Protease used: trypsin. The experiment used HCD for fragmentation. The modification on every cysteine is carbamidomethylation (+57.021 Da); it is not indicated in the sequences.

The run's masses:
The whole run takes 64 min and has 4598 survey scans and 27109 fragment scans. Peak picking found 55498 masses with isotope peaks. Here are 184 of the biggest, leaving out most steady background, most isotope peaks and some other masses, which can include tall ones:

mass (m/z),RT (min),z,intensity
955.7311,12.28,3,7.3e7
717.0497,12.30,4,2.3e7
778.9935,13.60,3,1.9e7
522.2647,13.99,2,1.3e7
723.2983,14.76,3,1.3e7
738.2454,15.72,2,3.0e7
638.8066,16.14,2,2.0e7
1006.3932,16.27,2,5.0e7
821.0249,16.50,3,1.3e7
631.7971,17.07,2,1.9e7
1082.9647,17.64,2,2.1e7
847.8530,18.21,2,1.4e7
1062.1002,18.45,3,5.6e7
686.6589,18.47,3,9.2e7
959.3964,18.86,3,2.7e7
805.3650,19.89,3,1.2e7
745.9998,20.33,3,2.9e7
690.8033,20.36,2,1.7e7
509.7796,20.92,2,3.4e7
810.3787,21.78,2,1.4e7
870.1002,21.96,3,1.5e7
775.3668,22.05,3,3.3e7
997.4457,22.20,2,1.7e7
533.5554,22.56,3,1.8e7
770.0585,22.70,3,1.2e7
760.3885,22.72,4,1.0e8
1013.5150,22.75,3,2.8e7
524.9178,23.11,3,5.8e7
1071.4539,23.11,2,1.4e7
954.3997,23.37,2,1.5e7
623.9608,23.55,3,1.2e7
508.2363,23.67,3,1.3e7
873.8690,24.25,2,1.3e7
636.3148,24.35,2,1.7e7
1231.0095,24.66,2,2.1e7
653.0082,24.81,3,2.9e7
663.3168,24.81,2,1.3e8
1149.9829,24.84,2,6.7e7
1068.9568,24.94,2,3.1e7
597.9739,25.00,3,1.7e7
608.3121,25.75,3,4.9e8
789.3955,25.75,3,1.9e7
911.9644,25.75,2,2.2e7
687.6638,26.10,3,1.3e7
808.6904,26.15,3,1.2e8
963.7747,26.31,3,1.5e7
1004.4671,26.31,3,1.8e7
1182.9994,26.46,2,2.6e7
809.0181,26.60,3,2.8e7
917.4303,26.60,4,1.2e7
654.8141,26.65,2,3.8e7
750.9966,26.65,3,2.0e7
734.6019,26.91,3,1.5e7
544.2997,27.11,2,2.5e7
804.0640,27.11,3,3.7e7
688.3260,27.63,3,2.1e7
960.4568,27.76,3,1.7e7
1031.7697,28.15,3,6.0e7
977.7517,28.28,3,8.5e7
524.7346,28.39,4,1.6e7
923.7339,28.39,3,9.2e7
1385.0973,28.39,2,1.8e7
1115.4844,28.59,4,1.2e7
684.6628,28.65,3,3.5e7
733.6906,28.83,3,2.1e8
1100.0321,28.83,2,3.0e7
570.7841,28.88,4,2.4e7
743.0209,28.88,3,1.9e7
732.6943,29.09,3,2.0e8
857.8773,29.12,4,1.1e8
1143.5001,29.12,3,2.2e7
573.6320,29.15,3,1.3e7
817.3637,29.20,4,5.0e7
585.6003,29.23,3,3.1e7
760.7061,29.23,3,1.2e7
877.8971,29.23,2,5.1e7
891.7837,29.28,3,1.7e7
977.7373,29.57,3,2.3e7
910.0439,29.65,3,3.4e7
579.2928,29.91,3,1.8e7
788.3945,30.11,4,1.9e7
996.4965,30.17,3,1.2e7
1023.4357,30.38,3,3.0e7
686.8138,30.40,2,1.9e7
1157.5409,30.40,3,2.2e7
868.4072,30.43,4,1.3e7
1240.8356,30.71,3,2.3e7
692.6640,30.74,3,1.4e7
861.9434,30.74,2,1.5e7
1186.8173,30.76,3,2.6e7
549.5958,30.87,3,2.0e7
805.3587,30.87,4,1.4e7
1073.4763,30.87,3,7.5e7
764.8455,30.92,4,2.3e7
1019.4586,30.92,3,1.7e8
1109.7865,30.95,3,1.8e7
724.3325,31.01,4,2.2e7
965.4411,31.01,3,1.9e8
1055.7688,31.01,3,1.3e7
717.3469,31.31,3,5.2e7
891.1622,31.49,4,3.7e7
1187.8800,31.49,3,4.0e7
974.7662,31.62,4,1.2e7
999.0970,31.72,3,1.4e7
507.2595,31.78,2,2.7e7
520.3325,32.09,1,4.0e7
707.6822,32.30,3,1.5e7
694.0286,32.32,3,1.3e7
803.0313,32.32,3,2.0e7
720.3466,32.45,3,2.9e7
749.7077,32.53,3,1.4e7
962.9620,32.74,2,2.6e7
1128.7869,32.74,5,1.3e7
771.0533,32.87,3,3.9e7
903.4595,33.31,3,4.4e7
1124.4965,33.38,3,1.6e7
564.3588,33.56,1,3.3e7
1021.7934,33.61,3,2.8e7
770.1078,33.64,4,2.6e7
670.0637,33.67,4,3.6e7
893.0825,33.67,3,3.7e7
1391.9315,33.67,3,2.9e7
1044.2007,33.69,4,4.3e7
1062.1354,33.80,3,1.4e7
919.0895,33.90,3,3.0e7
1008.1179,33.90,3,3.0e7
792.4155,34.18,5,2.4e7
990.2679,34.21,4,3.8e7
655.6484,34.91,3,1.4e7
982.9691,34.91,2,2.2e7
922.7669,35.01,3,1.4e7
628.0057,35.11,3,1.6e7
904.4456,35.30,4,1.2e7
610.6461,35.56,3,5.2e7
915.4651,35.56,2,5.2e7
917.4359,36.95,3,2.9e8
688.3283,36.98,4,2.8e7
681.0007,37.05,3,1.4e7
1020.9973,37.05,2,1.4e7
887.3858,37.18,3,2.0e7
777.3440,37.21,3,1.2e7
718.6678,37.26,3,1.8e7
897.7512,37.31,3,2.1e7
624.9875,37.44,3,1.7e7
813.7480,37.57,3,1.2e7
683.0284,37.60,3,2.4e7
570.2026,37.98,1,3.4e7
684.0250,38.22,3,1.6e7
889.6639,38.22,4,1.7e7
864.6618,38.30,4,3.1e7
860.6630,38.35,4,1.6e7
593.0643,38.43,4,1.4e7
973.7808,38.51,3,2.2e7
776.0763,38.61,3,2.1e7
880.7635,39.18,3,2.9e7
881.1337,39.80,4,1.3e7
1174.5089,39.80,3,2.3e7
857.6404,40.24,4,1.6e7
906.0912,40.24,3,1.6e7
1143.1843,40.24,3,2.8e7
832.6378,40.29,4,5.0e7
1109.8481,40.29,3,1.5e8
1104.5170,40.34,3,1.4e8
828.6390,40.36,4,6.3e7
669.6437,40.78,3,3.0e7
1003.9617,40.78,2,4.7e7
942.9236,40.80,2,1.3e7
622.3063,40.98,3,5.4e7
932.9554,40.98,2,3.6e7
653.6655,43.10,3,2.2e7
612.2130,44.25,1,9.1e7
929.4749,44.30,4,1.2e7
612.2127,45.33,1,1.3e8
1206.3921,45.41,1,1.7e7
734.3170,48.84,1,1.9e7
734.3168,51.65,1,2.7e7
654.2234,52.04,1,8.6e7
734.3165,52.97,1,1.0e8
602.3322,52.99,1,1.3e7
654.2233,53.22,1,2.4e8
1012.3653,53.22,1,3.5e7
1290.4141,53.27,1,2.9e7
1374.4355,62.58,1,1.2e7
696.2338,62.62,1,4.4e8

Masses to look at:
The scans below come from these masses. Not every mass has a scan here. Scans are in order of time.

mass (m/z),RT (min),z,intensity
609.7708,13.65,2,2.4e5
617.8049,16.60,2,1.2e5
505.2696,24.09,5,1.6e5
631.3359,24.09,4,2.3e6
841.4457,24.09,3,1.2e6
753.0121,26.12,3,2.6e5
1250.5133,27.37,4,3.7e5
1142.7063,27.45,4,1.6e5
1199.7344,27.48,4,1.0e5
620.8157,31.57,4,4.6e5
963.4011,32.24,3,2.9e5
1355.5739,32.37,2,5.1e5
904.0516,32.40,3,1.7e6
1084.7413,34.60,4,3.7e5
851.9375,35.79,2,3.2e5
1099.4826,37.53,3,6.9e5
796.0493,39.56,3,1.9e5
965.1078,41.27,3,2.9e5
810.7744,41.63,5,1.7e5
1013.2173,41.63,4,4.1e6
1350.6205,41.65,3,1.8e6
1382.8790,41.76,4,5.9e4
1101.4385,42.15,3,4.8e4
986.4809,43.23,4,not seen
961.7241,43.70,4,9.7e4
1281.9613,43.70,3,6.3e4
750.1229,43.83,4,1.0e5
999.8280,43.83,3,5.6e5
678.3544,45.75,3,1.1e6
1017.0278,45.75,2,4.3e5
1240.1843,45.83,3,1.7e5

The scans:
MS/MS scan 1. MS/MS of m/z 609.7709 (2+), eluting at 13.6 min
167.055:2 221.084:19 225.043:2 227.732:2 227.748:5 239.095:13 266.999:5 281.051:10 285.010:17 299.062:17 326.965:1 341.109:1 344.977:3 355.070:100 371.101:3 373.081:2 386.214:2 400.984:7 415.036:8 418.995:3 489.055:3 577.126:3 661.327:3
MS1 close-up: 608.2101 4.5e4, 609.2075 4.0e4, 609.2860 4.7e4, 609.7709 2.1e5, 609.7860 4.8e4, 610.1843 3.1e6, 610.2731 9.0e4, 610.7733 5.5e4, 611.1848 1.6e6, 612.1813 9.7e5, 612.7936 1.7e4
Suggested sequence: EDNAQSSTPNR, probability 60%
Ions assigned: 386.214 y3, 661.327 y6, 341.109 b3-18

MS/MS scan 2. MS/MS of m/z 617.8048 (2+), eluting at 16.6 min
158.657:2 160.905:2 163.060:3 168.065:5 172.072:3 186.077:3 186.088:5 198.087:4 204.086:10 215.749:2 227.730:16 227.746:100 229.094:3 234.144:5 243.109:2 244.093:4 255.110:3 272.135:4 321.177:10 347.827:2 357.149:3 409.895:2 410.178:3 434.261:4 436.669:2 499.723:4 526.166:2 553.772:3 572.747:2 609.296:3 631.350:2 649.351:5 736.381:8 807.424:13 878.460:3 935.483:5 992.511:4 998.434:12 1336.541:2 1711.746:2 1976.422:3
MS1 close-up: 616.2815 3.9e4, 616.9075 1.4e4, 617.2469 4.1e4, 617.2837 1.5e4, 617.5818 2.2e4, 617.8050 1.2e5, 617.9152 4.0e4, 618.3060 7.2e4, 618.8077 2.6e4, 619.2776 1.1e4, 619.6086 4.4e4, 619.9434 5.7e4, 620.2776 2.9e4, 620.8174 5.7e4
Suggested sequence: AGGGGGAASSQLSSK, probability 90%
Ions assigned: 234.144 y2, 321.177 y3, 434.261 y4, 649.351 y6, 736.381 y7, 807.424 y8, 878.460 y9, 935.483 y10, 992.511 y11, 553.772 y13^2, 186.088 b3, 243.109 b4, 357.149 b6, 631.350 y6-18, 410.178 b7-18, 609.296 prec-17^2, 172.072 int. GGG, 229.094 int. GGGG

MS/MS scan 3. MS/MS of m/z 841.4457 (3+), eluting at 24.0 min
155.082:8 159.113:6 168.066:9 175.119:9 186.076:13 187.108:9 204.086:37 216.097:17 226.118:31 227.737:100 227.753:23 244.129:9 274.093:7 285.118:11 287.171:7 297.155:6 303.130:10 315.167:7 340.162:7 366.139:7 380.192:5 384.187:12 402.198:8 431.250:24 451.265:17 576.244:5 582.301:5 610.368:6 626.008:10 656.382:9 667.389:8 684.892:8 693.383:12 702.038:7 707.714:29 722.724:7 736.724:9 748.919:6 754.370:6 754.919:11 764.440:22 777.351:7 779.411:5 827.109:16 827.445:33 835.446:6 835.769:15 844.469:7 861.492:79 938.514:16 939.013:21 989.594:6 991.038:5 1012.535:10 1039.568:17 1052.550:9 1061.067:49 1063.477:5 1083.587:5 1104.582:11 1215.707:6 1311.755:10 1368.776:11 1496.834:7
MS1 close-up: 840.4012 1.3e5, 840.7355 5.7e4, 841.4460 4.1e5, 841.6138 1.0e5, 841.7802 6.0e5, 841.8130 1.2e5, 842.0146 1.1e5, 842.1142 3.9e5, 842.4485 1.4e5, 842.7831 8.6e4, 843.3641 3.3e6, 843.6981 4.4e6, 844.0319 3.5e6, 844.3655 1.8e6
Suggested sequence: VSGASPGGQQR(cit)QGPPQKPPGPAGPIR, probability 95%
Ions assigned: 175.119 y1, 610.368 y6, 667.389 y7, 764.440 y8, 861.492 y9, 431.250 y9^2, 989.594 y10, 1311.755 y13, 656.382 y13^2, 1368.776 y14, 684.892 y14^2, 1496.834 y15, 748.919 y15^2, 1012.535 y20^2, 1061.067 y21^2, 1104.582 y22^2, 779.411 y24^3, 187.108 b2, 244.129 b3, 315.167 b4, 402.198 b5, 844.469 y9-17, 1052.550 y21-17^2, 226.118 b3-18, 297.155 b4-18, 384.187 b5-18, 159.113 a2, 287.171 a4, 835.446 prec-18^3, 835.769 prec-17^3, 155.082 int. PG, 216.097 int. SGA, 303.130 int. SGAS, 340.162 int. PGGQ, 380.192 int. QGPP, 451.265 int. PPQK

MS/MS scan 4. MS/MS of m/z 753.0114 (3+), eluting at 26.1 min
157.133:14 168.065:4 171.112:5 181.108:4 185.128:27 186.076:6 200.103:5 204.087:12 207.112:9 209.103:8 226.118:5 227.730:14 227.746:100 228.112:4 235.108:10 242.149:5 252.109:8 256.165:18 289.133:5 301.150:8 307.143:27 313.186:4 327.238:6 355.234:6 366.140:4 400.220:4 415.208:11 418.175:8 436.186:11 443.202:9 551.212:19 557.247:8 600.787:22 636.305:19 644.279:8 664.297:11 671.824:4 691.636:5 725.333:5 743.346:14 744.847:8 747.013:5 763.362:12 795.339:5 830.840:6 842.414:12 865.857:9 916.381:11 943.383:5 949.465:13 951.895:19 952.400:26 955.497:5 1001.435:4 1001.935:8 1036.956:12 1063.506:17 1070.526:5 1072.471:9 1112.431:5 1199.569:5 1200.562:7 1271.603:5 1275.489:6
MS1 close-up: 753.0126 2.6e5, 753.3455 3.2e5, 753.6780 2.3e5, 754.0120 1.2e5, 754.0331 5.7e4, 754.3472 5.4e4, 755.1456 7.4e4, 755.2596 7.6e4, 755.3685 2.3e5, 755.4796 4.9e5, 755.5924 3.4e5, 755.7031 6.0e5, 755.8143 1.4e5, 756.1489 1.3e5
Suggested sequence: IAAVATAQQQYDSDTSCHYK, probability 90%
Ions assigned: 795.339 y6, 1112.431 y9, 1275.489 y10, 865.857 y14^2, 916.381 y15^2, 951.895 y16^2, 1001.435 y17^2, 1036.956 y18^2, 691.636 y18^3, 1072.471 y19^2, 185.128 b2, 256.165 b3, 355.234 b4, 943.383 y16-17^2, 157.133 a2, 327.238 a4, 747.013 prec-18^3, 242.149 int. AAV, 301.150 int. TAQ, 313.186 int. AAVA, 952.400 y16^2 iso1, 1001.935 y17^2 iso1

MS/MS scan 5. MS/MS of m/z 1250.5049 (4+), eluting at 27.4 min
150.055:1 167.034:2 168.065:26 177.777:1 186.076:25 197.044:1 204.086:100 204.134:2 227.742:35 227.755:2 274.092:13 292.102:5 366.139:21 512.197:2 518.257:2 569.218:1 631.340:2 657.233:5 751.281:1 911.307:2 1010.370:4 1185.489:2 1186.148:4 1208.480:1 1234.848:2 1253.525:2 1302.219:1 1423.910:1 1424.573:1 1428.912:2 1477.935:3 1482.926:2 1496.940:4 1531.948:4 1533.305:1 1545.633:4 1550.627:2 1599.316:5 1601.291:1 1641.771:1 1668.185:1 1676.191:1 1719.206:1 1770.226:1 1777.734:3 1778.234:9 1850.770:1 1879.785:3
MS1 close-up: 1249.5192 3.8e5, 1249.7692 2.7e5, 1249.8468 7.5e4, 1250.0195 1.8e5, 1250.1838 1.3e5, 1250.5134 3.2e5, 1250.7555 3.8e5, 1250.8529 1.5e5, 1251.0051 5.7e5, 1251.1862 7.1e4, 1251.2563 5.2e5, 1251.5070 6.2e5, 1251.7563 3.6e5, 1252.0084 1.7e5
Suggested sequence: MGCQHHCVPTPSGPTCYCNNSFQLQADGK carrying about 1648 Da of N-glycan of unsettled composition, probability 90%
Ions assigned: 204.134 y2, 518.257 y5, 631.340 y6, 751.281 b6, 911.307 b7, 1010.370 b8, 1208.480 b10, 168.065 ox HexNAc-2H2O, 186.076 ox HexNAc-H2O, 204.086 ox HexNAc, 366.139 ox HexHexNAc, 512.197 ox HexHexNAcFuc, 1185.489 Y1^3, 1676.191 Y0^2, 1777.734 Y1^2, 1850.770 Y1+Fuc^2, 1778.234 Y1^2 iso1

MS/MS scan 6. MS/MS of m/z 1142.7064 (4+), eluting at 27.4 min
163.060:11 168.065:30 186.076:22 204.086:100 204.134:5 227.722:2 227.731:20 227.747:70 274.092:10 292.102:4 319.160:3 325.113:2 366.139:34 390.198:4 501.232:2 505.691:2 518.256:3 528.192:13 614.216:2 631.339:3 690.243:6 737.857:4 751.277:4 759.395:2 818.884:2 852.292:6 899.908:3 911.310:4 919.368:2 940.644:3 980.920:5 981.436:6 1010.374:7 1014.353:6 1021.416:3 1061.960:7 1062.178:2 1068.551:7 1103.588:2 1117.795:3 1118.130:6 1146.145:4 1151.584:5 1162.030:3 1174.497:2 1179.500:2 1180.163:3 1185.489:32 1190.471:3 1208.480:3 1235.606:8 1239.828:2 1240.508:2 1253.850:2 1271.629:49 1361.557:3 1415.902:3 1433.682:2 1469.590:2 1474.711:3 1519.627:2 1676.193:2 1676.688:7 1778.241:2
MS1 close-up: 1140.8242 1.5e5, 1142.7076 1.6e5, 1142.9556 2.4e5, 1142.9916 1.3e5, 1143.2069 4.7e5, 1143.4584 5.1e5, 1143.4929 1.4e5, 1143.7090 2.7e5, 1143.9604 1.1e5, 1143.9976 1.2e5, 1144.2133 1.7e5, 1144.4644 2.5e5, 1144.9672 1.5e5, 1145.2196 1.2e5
Suggested sequence: MGCQHHCVPTPSGPTCYCNNSFQLQADGK plus an N-glycan near 1216 Da; its composition is open, probability 90%
Ions assigned: 204.134 y2, 319.160 y3, 390.198 y4, 518.256 y5, 631.339 y6, 759.395 y7, 614.216 b5, 751.277 b6, 911.310 b7, 1010.374 b8, 505.691 b8^2, 1208.480 b10, 501.232 y5-17, 1190.471 b10-18, 168.065 ox HexNAc-2H2O, 186.076 ox HexNAc-H2O, 204.086 ox HexNAc, 366.139 ox HexHexNAc, 528.192 ox Hex2HexNAc, 1117.795 Y0^3, 1185.489 Y1^3, 1676.193 Y0^2, 1118.130 Y0^3 iso1, 1676.688 Y0^2 iso1

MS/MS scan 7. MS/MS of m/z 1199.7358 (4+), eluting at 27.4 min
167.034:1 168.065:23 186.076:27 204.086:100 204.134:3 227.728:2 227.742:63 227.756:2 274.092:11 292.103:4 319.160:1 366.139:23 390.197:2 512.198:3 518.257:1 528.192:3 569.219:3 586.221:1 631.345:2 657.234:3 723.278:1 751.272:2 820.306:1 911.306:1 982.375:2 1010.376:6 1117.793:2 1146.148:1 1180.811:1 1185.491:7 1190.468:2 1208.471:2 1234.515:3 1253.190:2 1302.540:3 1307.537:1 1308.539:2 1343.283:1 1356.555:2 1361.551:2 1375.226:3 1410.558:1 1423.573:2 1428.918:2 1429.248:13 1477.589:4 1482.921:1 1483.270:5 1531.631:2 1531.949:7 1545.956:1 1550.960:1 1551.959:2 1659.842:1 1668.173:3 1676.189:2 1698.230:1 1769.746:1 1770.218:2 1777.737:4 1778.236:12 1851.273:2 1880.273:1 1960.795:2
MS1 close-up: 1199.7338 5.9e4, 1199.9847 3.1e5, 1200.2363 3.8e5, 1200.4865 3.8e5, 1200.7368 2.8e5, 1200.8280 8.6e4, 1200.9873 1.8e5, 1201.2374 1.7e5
Suggested sequence: MGCQHHCVPTPSGPTCYCNNSFQLQADGK with an N-glycan of about 1445 Da, composition not settled, probability 90%
Ions assigned: 204.134 y2, 319.160 y3, 390.197 y4, 518.257 y5, 631.345 y6, 751.272 b6, 911.306 b7, 1010.376 b8, 1208.471 b10, 1190.468 b10-18, 723.278 a6, 982.375 a8, 168.065 ox HexNAc-2H2O, 186.076 ox HexNAc-H2O, 204.086 ox HexNAc, 366.139 ox HexHexNAc, 512.198 ox HexHexNAcFuc, 528.192 ox Hex2HexNAc, 1117.793 Y0^3, 1185.491 Y1^3, 1253.190 Y2^3, 1676.189 Y0^2, 1777.737 Y1^2, 1778.236 Y1^2 iso1

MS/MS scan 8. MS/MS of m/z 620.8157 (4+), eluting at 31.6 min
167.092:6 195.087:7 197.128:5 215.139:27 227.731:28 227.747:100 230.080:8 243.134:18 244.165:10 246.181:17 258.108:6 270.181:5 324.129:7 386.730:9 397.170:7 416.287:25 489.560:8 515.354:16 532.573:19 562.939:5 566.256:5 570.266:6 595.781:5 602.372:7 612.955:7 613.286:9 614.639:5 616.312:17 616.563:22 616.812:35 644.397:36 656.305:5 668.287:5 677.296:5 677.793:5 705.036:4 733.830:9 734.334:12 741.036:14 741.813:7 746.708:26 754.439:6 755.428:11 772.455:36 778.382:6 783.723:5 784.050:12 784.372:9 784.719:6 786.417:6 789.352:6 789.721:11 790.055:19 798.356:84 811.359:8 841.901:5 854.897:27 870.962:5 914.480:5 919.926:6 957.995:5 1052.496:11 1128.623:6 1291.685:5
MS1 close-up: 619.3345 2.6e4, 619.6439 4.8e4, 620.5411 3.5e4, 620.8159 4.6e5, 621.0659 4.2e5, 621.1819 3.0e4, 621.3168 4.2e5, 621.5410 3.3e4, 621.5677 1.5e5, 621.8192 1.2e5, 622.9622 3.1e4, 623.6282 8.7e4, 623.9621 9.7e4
Suggested sequence: LEEGHSSAVAAHYNELQEVGLVK, probability 99%
Ions assigned: 246.181 y2, 416.287 y4, 515.354 y5, 644.397 y6, 772.455 y7, 386.730 y7^2, 1128.623 y10, 1291.685 y11, 870.962 y16^2, 914.480 y17^2, 957.995 y18^2, 746.708 y21^3, 789.721 y22^3, 243.134 b2, 566.256 b5, 811.359 b8, 1052.496 b11, 733.830 b14^2, 489.560 b14^3, 798.356 b15^2, 532.573 b15^3, 854.897 b16^2, 570.266 b16^3, 612.955 b17^3, 754.439 y7-18, 755.428 y7-17, 789.352 b15-18^2, 215.139 a2, 616.312 prec-18^4, 616.563 prec-17^4, 167.092 int. GH-28, 195.087 int. GH, 258.108 int. QE, 270.181 int. VGL, 324.129 int. EGH, 613.286 b17^3 iso1, 616.812 prec-17^4 iso1, 734.334 b14^2 iso1, 790.055 y22^3 iso1

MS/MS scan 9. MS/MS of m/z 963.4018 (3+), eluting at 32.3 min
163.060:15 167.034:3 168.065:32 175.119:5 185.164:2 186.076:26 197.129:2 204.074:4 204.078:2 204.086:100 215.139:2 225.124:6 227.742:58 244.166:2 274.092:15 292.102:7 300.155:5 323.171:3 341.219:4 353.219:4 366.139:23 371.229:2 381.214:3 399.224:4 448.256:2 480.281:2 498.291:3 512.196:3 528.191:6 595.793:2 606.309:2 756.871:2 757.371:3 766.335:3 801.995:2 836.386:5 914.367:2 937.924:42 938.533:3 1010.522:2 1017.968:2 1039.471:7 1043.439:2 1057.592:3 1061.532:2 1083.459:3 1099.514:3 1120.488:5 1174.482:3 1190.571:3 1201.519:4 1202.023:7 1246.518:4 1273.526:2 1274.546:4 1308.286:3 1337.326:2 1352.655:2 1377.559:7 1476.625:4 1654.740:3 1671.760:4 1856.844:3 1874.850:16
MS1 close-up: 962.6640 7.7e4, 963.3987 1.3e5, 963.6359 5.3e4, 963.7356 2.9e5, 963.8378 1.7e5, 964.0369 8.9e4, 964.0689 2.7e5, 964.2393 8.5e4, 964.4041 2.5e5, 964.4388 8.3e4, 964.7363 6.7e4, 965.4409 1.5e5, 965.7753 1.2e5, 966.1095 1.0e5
Suggested sequence: ELGVVMYNCSCLAR, glycosylated (about 1216 Da of glycan, composition uncertain), probability 90%
Ions assigned: 175.119 y1, 606.309 y5, 766.335 y6, 1043.439 y8, 1174.482 y9, 300.155 b3, 399.224 b4, 498.291 b5, 225.124 b2-18, 381.214 b4-18, 480.281 b5-18, 215.139 a2, 371.229 a4, 168.065 ox HexNAc-2H2O, 186.076 ox HexNAc-H2O, 204.086 ox HexNAc, 366.139 ox HexHexNAc, 528.191 ox Hex2HexNAc, 836.386 Y0^2, 937.924 Y1^2, 1039.471 Y2^2, 1120.488 Y3^2, 1201.519 Y4^2, 1671.760 Y0, 1874.850 Y1, 1202.023 Y4^2 iso1

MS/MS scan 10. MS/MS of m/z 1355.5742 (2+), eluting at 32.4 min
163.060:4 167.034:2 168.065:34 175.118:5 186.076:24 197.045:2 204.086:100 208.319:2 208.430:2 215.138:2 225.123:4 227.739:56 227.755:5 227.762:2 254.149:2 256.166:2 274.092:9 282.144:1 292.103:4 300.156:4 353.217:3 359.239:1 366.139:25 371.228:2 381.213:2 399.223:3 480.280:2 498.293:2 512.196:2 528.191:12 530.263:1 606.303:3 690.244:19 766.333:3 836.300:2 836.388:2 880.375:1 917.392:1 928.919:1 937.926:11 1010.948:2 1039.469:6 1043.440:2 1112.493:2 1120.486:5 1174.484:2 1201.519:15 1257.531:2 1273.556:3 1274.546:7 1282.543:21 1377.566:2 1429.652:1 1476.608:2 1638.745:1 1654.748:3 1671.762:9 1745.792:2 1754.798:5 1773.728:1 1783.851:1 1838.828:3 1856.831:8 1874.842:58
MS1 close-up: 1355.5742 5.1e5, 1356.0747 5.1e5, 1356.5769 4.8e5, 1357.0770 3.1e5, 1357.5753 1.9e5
Suggested sequence: ELGVVMYNCSCLAR with an N-glycan of about 1038 Da, composition not settled, probability 90%
Ions assigned: 175.118 y1, 359.239 y3, 606.303 y5, 766.333 y6, 880.375 y7, 1043.440 y8, 1174.484 y9, 1273.556 y10, 1429.652 y12, 300.156 b3, 399.223 b4, 498.293 b5, 225.123 b2-18, 282.144 b3-18, 381.213 b4-18, 480.280 b5-18, 215.138 a2, 371.228 a4, 168.065 ox HexNAc-2H2O, 186.076 ox HexNAc-H2O, 204.086 ox HexNAc, 366.139 ox HexHexNAc, 512.196 ox HexHexNAcFuc, 528.191 ox Hex2HexNAc, 836.388 Y0^2, 937.926 Y1^2, 1010.948 Y1+Fuc^2, 1039.469 Y2^2, 1112.493 Y2+Fuc^2, 1120.486 Y3^2, 1201.519 Y4^2, 1282.543 Y5^2, 1671.762 Y0, 1874.842 Y1, 256.166 int. GVV

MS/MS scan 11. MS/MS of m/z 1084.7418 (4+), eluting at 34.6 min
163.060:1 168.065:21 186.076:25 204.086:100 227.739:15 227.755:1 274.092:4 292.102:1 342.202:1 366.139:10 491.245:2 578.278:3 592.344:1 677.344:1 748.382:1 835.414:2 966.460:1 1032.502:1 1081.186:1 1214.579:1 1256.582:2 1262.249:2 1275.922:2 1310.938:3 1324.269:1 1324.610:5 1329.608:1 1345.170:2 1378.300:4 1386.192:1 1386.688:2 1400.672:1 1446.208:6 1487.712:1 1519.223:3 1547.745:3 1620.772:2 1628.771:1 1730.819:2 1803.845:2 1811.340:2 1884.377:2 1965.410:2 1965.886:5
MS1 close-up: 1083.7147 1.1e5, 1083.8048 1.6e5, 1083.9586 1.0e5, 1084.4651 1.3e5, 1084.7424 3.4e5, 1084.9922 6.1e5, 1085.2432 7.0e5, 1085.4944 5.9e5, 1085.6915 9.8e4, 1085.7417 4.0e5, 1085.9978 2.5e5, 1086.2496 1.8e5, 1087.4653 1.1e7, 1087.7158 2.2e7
Suggested sequence: DIILHSTGHNISSVTFMSAVSSQEK plus an N-glycan near 1648 Da; its composition is open, probability 90%
Ions assigned: 491.245 y4, 578.278 y5, 677.344 y6, 748.382 y7, 835.414 y8, 966.460 y9, 1214.579 y11, 1400.672 y13, 1487.712 y14, 342.202 b3, 592.344 b5, 168.065 ox HexNAc-2H2O, 186.076 ox HexNAc-H2O, 204.086 ox HexNAc, 366.139 ox HexHexNAc, 1446.208 Y1^2, 1519.223 Y1+Fuc^2, 1547.745 Y2^2, 1620.772 Y2+Fuc^2, 1628.771 Y3^2

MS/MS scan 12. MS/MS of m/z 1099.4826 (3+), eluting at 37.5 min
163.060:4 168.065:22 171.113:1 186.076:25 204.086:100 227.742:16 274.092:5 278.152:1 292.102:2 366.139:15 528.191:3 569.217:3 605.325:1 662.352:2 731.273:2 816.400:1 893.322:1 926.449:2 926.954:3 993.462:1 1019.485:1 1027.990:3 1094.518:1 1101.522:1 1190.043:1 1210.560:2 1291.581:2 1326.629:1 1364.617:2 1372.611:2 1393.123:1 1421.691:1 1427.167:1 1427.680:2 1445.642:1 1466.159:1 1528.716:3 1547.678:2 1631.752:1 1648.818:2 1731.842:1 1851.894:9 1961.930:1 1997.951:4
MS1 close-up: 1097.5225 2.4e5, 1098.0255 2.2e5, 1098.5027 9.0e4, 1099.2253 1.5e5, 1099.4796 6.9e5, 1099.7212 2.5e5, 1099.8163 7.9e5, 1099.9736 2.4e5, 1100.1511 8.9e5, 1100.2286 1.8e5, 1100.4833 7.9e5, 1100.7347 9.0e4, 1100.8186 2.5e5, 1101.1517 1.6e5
Suggested sequence: INGTWNGMIGEVVMK with an N-glycan of about 1648 Da, composition not settled, probability 90%
Ions assigned: 278.152 y2, 605.325 y5, 662.352 y6, 1421.691 y13, 168.065 ox HexNAc-2H2O, 186.076 ox HexNAc-H2O, 204.086 ox HexNAc, 366.139 ox HexHexNAc, 528.191 ox Hex2HexNAc, 926.449 Y1^2, 1027.990 Y2^2, 1190.043 Y4^2, 1648.818 Y0, 1851.894 Y1, 1997.951 Y1+Fuc, 171.113 int. IG, 926.954 Y1^2 iso1

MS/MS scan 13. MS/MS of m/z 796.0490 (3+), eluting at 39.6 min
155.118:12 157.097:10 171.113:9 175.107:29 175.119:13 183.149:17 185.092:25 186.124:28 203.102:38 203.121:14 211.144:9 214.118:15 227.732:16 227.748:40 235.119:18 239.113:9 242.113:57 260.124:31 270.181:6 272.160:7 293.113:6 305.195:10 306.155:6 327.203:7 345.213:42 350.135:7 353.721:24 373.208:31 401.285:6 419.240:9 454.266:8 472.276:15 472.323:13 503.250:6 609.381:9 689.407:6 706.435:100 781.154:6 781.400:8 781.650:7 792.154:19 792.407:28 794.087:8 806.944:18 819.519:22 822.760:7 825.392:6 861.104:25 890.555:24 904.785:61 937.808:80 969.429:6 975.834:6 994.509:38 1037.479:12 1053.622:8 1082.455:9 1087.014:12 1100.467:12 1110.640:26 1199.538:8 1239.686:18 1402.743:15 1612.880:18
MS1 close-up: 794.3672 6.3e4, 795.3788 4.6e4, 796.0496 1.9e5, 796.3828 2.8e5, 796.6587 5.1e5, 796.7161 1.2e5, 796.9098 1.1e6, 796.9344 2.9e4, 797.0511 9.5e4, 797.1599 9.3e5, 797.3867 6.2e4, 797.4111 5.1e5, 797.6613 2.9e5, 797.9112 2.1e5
Suggested sequence: NVVFIDMGHSAYQVSVCAFNK, probability 60%
Ions assigned: 825.392 y7, 1037.479 y18^2, 1087.014 y19^2, 214.118 b2, 186.124 a2
Probable co-eluting peptide: TTGIVMDSGDGVTHTVPIYEGYALPHAILR/4 at m/z 796.66, with 175.119 y1, 203.102 b2, 260.124 b3, 373.208 b4, 401.285 y3, 472.276 b5, 472.323 y4, 609.381 y5, 706.435 y6, 819.519 y7, 890.555 y8, 1053.622 y9, 1110.640 y10, 1239.686 y11, 1402.743 y12, 1612.880 y14

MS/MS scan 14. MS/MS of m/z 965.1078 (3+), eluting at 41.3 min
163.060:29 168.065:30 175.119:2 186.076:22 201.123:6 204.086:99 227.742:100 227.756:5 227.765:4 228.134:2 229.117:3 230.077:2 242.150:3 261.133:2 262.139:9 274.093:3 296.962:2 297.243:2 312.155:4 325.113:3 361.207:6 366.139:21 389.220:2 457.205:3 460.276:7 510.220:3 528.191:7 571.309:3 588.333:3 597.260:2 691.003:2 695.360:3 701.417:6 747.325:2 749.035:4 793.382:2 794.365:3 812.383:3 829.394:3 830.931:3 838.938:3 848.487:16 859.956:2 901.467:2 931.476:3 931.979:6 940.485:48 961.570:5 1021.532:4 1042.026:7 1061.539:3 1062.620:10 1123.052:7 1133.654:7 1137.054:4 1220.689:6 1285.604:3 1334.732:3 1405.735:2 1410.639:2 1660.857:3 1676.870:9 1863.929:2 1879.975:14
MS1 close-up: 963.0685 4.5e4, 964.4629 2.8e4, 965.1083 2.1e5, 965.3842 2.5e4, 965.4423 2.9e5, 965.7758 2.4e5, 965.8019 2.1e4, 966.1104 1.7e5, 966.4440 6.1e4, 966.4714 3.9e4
Suggested sequence: DLN(HexNAc2Hex5)NSATIFLQVVDK, probability 90%
Ions assigned: 262.139 y2, 361.207 y3, 460.276 y4, 588.333 y5, 701.417 y6, 848.487 y7, 961.570 y8, 1062.620 y9, 1133.654 y10, 1220.689 y11, 1334.732 y12, 229.117 b2, 457.205 b4, 571.309 y5-17, 597.260 b6-18, 812.383 b8-17, 201.123 a2, 168.065 ox HexNAc-2H2O, 186.076 ox HexNAc-H2O, 204.086 ox HexNAc, 366.139 ox HexHexNAc, 528.191 ox Hex2HexNAc, 749.035 Y3^3, 838.938 Y0^2, 940.485 Y1^2, 1042.026 Y2^2, 1123.052 Y3^2, 1676.870 Y0, 1879.975 Y1, 228.134 int. LN, 242.150 int. LQ, 389.220 int. FLQ

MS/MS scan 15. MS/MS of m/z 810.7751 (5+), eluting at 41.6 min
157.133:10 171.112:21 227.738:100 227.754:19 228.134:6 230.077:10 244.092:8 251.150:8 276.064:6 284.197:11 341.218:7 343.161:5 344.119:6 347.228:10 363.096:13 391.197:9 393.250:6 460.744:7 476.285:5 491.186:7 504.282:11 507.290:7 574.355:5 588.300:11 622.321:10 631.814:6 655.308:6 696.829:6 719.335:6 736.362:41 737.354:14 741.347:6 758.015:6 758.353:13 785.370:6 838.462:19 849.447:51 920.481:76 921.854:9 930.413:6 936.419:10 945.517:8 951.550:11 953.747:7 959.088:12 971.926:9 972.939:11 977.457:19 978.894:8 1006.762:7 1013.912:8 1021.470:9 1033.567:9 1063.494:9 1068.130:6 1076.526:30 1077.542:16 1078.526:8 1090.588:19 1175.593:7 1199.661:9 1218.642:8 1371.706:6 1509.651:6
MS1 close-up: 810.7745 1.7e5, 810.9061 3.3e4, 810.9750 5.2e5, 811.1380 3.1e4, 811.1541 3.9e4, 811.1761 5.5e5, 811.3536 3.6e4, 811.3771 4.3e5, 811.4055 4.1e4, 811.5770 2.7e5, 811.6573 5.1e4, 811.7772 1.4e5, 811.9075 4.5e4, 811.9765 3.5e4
Suggested sequence: GILGYTEDQVVSCDFNSNSHSSTFDAGAGIALNDNFVK, probability 90%
Ions assigned: 393.250 y3, 507.290 y4, 622.321 y5, 736.362 y6, 849.447 y7, 920.481 y8, 460.744 y8^2, 1033.567 y9, 1090.588 y10, 1218.642 y12, 959.088 y27^3, 171.112 b2, 284.197 b3, 341.218 b4, 504.282 b5, 977.457 b9, 1076.526 b10, 1175.593 b11, 719.335 y6-17, 476.285 a5, 228.134 int. QV, 230.077 int. ND, 244.092 int. DQ, 276.064 int. CD, 343.161 int. DQV, 344.119 int. NDN, 363.096 int. SCD, 491.186 int. NDNF
Probable co-eluting peptide: SRQELEQHSVDTASTSDAVTFITYVQSLK/4 at m/z 810.91, with 347.228 y3, 574.355 y5, 838.462 y7, 951.550 y8, 1199.661 y10

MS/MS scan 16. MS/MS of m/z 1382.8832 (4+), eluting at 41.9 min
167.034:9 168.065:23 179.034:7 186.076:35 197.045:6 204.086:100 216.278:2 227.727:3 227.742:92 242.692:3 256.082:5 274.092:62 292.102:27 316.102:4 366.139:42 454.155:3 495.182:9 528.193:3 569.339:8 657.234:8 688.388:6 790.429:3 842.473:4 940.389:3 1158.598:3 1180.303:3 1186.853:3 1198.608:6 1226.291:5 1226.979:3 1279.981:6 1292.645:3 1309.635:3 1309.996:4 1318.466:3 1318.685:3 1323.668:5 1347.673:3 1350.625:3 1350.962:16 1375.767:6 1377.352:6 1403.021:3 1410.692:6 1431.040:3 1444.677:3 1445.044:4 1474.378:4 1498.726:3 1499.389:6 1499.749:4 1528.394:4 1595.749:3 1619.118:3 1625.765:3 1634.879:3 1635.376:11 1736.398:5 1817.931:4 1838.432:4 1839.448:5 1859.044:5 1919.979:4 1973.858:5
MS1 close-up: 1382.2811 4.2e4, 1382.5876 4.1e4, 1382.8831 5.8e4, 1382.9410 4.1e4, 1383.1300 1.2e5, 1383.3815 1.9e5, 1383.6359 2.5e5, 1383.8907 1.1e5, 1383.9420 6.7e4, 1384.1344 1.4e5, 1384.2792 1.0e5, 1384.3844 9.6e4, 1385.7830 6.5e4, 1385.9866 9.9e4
Suggested sequence: unassigned

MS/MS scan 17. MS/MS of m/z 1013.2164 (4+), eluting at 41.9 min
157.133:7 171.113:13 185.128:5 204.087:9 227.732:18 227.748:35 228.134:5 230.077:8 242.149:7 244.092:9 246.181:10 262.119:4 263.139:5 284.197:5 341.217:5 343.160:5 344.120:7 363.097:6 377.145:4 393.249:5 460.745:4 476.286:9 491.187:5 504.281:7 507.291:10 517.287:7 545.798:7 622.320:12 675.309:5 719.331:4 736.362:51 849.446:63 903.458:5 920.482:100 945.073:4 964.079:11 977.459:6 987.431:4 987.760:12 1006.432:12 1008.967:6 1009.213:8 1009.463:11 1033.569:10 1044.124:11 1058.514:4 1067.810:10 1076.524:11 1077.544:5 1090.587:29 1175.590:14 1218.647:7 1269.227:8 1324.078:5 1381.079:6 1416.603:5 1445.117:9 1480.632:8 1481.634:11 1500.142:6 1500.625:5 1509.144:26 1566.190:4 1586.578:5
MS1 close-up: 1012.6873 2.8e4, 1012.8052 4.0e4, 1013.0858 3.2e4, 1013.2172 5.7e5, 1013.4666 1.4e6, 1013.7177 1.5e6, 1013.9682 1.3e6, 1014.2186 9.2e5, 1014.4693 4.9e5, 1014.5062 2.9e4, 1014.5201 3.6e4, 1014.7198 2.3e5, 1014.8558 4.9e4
Same neutral mass as scan 15, in a different charge state and at about the same time. Shared peaks include that scan's y5, y6, y7, y8, y8^2, y9, y10 and y12.
Suggested sequence: GILGYTEDQVVSCDFNSNSHSSTFDAGAGIALNDNFVK, probability 99%
Ions assigned: 246.181 y2, 393.249 y3, 507.291 y4, 622.320 y5, 736.362 y6, 849.446 y7, 920.482 y8, 460.745 y8^2, 1033.569 y9, 517.287 y9^2, 1090.587 y10, 545.798 y10^2, 1218.647 y12, 171.113 b2, 284.197 b3, 341.217 b4, 504.281 b5, 977.459 b9, 1076.524 b10, 1175.590 b11, 1381.079 b25^2, 1416.603 b26^2, 1445.117 b27^2, 1480.632 b28^2, 1509.144 b29^2, 719.331 y6-17, 903.458 y8-17, 1058.514 b10-18, 1500.142 b29-18^2, 1500.625 b29-17^2, 476.286 a5, 1008.967 prec-17^4, 157.133 int. IA-28, 185.128 int. IA, 228.134 int. QV, 230.077 int. ND, 242.149 int. AGI, 244.092 int. DQ, 262.119 int. FN, 343.160 int. DQV, 344.120 int. NDN, 363.097 int. SCD, 377.145 int. DFN, 491.187 int. NDNF, 1009.213 prec-17^4 iso1, 1009.463 prec-17^4 iso2

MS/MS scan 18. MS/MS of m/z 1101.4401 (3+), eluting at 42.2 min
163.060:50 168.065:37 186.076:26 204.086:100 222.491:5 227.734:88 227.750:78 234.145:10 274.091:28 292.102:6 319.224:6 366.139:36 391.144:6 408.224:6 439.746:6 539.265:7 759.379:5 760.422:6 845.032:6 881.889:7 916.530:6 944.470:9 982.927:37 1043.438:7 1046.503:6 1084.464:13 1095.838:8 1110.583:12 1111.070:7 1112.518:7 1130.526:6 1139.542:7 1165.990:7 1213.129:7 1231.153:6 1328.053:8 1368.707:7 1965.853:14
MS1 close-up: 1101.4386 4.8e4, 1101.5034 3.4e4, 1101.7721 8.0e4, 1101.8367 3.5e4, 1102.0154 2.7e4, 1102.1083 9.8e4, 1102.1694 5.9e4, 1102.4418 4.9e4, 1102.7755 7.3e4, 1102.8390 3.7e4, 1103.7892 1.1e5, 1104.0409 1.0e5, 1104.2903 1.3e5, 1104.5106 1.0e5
Suggested sequence: ACNATNWIEYMFNK plus an N-glycan near 1541 Da; its composition is open, probability 90%
Ions assigned: 408.224 y3, 539.265 y4, 944.470 y7, 1130.526 y8, 1112.518 y8-18, 1043.438 b9-17, 168.065 ox HexNAc-2H2O, 186.076 ox HexNAc-H2O, 204.086 ox HexNAc, 366.139 ox HexHexNAc, 982.927 Y1^2, 1084.464 Y2^2

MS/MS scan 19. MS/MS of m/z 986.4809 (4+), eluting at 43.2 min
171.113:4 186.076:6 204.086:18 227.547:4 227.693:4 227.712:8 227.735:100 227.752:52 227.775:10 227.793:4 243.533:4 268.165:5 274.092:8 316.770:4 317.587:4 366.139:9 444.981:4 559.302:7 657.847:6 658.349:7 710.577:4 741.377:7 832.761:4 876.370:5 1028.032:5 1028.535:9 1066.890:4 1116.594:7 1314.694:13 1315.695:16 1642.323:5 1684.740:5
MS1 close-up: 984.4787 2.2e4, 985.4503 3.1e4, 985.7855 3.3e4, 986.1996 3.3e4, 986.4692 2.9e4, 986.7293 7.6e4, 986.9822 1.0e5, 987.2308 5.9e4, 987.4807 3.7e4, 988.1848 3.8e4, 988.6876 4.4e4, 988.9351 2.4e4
Suggested sequence: SMTVAEEQPAGCGLSAGELPGLSASEVPTPVTFEEPVAK, probability 60%
Ions assigned: 1116.594 y10, 1314.694 y12, 657.847 y12^2, 1028.032 y20^2, 876.370 b8, 658.349 y12^2 iso1, 1028.535 y20^2 iso1, 1315.695 y12 iso1

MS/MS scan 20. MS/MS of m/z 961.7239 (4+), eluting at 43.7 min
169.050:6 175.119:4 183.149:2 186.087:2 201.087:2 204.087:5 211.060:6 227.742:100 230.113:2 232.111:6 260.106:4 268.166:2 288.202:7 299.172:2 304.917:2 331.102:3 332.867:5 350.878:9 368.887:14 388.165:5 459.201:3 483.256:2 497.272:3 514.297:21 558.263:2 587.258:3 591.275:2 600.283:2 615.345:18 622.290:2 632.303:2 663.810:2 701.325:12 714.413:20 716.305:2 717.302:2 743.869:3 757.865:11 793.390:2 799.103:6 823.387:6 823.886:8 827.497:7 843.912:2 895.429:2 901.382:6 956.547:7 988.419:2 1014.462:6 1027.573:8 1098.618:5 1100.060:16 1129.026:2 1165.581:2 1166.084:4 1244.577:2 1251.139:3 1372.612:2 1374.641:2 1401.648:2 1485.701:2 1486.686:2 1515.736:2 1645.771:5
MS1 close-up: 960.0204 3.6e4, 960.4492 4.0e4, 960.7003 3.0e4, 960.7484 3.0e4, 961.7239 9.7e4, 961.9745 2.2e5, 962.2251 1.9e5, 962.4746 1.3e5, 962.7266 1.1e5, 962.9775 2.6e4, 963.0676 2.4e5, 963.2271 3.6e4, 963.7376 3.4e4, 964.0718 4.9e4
Suggested sequence: CVQAQEGQLTTQGLMPLGSQESSDSLAAEIVTPEIR, probability 99%
Ions assigned: 175.119 y1, 288.202 y2, 514.297 y4, 615.345 y5, 714.413 y6, 827.497 y7, 956.547 y8, 1027.573 y9, 1098.618 y10, 1100.060 y21^2, 1165.581 y22^2, 260.106 b2, 388.165 b3, 459.201 b4, 587.258 b5, 716.305 b6, 901.382 b8, 1014.462 b9, 1401.648 b13, 1645.771 b15, 497.272 y4-17, 299.172 y5-18^2, 232.111 a2, 268.166 int. PLG, 483.256 int. PLGSQ, 1166.084 y22^2 iso1

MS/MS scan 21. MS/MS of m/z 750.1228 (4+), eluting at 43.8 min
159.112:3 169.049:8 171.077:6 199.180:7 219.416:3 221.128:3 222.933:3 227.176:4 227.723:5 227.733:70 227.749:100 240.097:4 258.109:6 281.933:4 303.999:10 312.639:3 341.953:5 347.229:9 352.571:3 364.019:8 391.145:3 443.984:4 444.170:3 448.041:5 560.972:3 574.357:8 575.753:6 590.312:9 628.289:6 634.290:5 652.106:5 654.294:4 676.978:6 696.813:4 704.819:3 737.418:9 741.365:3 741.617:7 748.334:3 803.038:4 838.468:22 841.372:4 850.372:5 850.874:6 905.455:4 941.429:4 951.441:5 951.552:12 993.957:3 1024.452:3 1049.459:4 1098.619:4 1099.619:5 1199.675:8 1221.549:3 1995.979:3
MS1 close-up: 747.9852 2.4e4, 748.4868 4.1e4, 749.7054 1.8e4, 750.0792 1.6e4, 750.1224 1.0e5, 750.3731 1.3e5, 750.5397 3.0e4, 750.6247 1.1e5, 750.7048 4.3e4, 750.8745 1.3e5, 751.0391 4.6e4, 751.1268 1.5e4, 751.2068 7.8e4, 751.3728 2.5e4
Suggested sequence: QELEQHSVDTASTSDAVTFITYVQSLK, probability 90%
Ions assigned: 347.229 y3, 574.357 y5, 737.418 y6, 838.468 y7, 951.552 y8, 1098.619 y9, 1199.675 y10, 258.109 b2, 628.289 b5, 850.372 b16^2, 240.097 b2-18, 748.334 b6-17, 1049.459 b9-17, 575.753 b10-17^2, 1221.549 b11-17, 654.294 b12-18^2, 704.819 b13-18^2, 841.372 b16-18^2, 941.429 b18-18^2, 391.145 int. STSD, 850.874 b16^2 iso1, 1099.619 y9 iso1

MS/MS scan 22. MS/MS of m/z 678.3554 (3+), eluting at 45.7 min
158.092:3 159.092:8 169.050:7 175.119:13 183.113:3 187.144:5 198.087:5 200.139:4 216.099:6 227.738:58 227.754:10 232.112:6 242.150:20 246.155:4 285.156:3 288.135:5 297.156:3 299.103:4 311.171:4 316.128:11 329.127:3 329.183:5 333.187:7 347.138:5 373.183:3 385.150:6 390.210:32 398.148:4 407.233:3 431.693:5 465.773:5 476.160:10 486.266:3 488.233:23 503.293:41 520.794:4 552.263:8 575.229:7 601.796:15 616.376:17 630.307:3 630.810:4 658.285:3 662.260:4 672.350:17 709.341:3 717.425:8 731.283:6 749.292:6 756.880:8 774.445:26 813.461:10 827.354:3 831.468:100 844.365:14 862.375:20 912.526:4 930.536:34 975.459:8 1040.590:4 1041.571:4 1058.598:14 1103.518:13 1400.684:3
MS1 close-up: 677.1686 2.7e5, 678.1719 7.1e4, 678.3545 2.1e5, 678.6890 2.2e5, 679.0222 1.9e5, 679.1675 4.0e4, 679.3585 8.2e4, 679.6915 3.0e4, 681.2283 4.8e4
Suggested sequence: WECVSSILQVGGTIIGSAR, probability 99%
Ions assigned: 175.119 y1, 246.155 y2, 333.187 y3, 390.210 y4, 503.293 y5, 616.376 y6, 717.425 y7, 774.445 y8, 831.468 y9, 930.536 y10, 465.773 y10^2, 1058.598 y11, 316.128 b2, 476.160 b3, 575.229 b4, 662.260 b5, 749.292 b6, 862.375 b7, 975.459 b8, 1103.518 b9, 158.092 y1-17, 373.183 y4-17, 486.266 y5-17, 813.461 y9-18, 407.233 y9-18^2, 912.526 y10-18, 1040.590 y11-18, 1041.571 y11-17, 520.794 y11-18^2, 731.283 b6-18, 844.365 b7-18, 288.135 a2, 672.350 prec-18^3, 198.087 int. GGT-18, 216.099 int. GGT, 242.150 int. LQ, 285.156 int. QVG, 329.127 int. CVS-18, 329.183 int. GGTI, 347.138 int. CVS, 159.092 imm. W

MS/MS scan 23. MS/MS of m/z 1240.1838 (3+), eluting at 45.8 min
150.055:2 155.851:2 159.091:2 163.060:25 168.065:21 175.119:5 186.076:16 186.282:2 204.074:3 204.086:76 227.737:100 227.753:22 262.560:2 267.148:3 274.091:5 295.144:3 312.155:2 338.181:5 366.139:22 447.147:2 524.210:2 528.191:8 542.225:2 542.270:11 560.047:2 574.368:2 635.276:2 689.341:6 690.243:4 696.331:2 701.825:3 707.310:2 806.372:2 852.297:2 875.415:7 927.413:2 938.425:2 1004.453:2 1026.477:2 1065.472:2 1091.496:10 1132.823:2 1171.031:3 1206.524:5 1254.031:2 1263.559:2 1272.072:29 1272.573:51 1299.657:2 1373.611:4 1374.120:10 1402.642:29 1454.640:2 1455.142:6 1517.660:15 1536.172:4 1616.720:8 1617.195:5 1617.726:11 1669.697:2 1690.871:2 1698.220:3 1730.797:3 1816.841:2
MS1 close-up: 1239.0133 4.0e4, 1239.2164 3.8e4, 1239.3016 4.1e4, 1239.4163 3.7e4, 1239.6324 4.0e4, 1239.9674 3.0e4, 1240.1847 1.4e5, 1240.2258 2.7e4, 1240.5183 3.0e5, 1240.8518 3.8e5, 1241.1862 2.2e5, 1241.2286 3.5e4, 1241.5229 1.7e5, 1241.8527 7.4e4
Suggested sequence: FFNDSIVDPVDSEWFGFYR with an N-glycan of about 1378 Da, composition not settled, probability 90%
Ions assigned: 175.119 y1, 338.181 y2, 542.270 y4, 689.341 y5, 875.415 y6, 1004.453 y7, 1091.496 y8, 1206.524 y9, 1402.642 y11, 701.825 y11^2, 1517.660 y12, 1616.720 y13, 1816.841 y15, 295.144 b2, 524.210 b4, 938.425 b8, 707.310 b6-17, 806.372 b7-17, 267.148 a2, 168.065 ox HexNAc-2H2O, 186.076 ox HexNAc-H2O, 204.086 ox HexNAc, 366.139 ox HexHexNAc, 528.191 ox Hex2HexNAc, 1272.072 Y1^2, 1373.611 Y2^2, 1454.640 Y3^2, 312.155 int. VDP, 159.091 imm. W, 1272.573 Y1^2 iso1, 1374.120 Y2^2 iso1, 1455.142 Y3^2 iso1, 1617.726 y13 iso1

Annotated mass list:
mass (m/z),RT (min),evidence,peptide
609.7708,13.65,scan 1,EDNAQSSTPNR (uncertain)
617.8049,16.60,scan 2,AGGGGGAASSQLSSK
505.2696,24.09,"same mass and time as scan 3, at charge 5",VSGASPGGQQR(cit)QGPPQKPPGPAGPIR
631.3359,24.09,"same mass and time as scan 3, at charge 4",VSGASPGGQQR(cit)QGPPQKPPGPAGPIR
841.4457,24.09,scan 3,VSGASPGGQQR(cit)QGPPQKPPGPAGPIR
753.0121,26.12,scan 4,IAAVATAQQQYDSDTSCHYK
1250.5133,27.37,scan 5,"MGCQHHCVPTPSGPTCYCNNSFQLQADGK with an N-glycan of about 1648 Da, composition not settled"
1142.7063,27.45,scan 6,MGCQHHCVPTPSGPTCYCNNSFQLQADGK plus an N-glycan near 1216 Da; its composition is open
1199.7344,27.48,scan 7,MGCQHHCVPTPSGPTCYCNNSFQLQADGK carrying about 1445 Da of N-glycan of unsettled composition
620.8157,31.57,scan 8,LEEGHSSAVAAHYNELQEVGLVK
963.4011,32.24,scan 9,ELGVVMYNCSCLAR carrying about 1216 Da of N-glycan of unsettled composition
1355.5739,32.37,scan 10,ELGVVMYNCSCLAR plus an N-glycan near 1038 Da; its composition is open
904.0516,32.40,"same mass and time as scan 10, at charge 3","ELGVVMYNCSCLAR with an N-glycan of about 1038 Da, composition not settled"
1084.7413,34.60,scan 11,DIILHSTGHNISSVTFMSAVSSQEK plus an N-glycan near 1648 Da; its composition is open
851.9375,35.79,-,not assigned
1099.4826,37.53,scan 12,INGTWNGMIGEVVMK plus an N-glycan near 1648 Da; its composition is open
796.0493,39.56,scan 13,NVVFIDMGHSAYQVSVCAFNK (uncertain)
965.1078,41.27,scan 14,DLN(HexNAc2Hex5)NSATIFLQVVDK
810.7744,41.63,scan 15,GILGYTEDQVVSCDFNSNSHSSTFDAGAGIALNDNFVK
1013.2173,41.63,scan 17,GILGYTEDQVVSCDFNSNSHSSTFDAGAGIALNDNFVK
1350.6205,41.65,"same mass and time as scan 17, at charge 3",GILGYTEDQVVSCDFNSNSHSSTFDAGAGIALNDNFVK
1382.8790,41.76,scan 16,not assigned
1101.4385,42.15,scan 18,ACNATNWIEYMFNK carrying about 1541 Da of N-glycan of unsettled composition
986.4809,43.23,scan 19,SMTVAEEQPAGCGLSAGELPGLSASEVPTPVTFEEPVAK (uncertain)
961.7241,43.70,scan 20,CVQAQEGQLTTQGLMPLGSQESSDSLAAEIVTPEIR
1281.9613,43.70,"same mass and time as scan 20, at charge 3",CVQAQEGQLTTQGLMPLGSQESSDSLAAEIVTPEIR
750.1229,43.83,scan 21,QELEQHSVDTASTSDAVTFITYVQSLK
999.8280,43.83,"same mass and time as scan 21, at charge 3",QELEQHSVDTASTSDAVTFITYVQSLK
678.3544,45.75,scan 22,WECVSSILQVGGTIIGSAR
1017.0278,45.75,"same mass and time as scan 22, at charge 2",WECVSSILQVGGTIIGSAR
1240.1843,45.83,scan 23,"FFNDSIVDPVDSEWFGFYR with an N-glycan of about 1378 Da, composition not settled"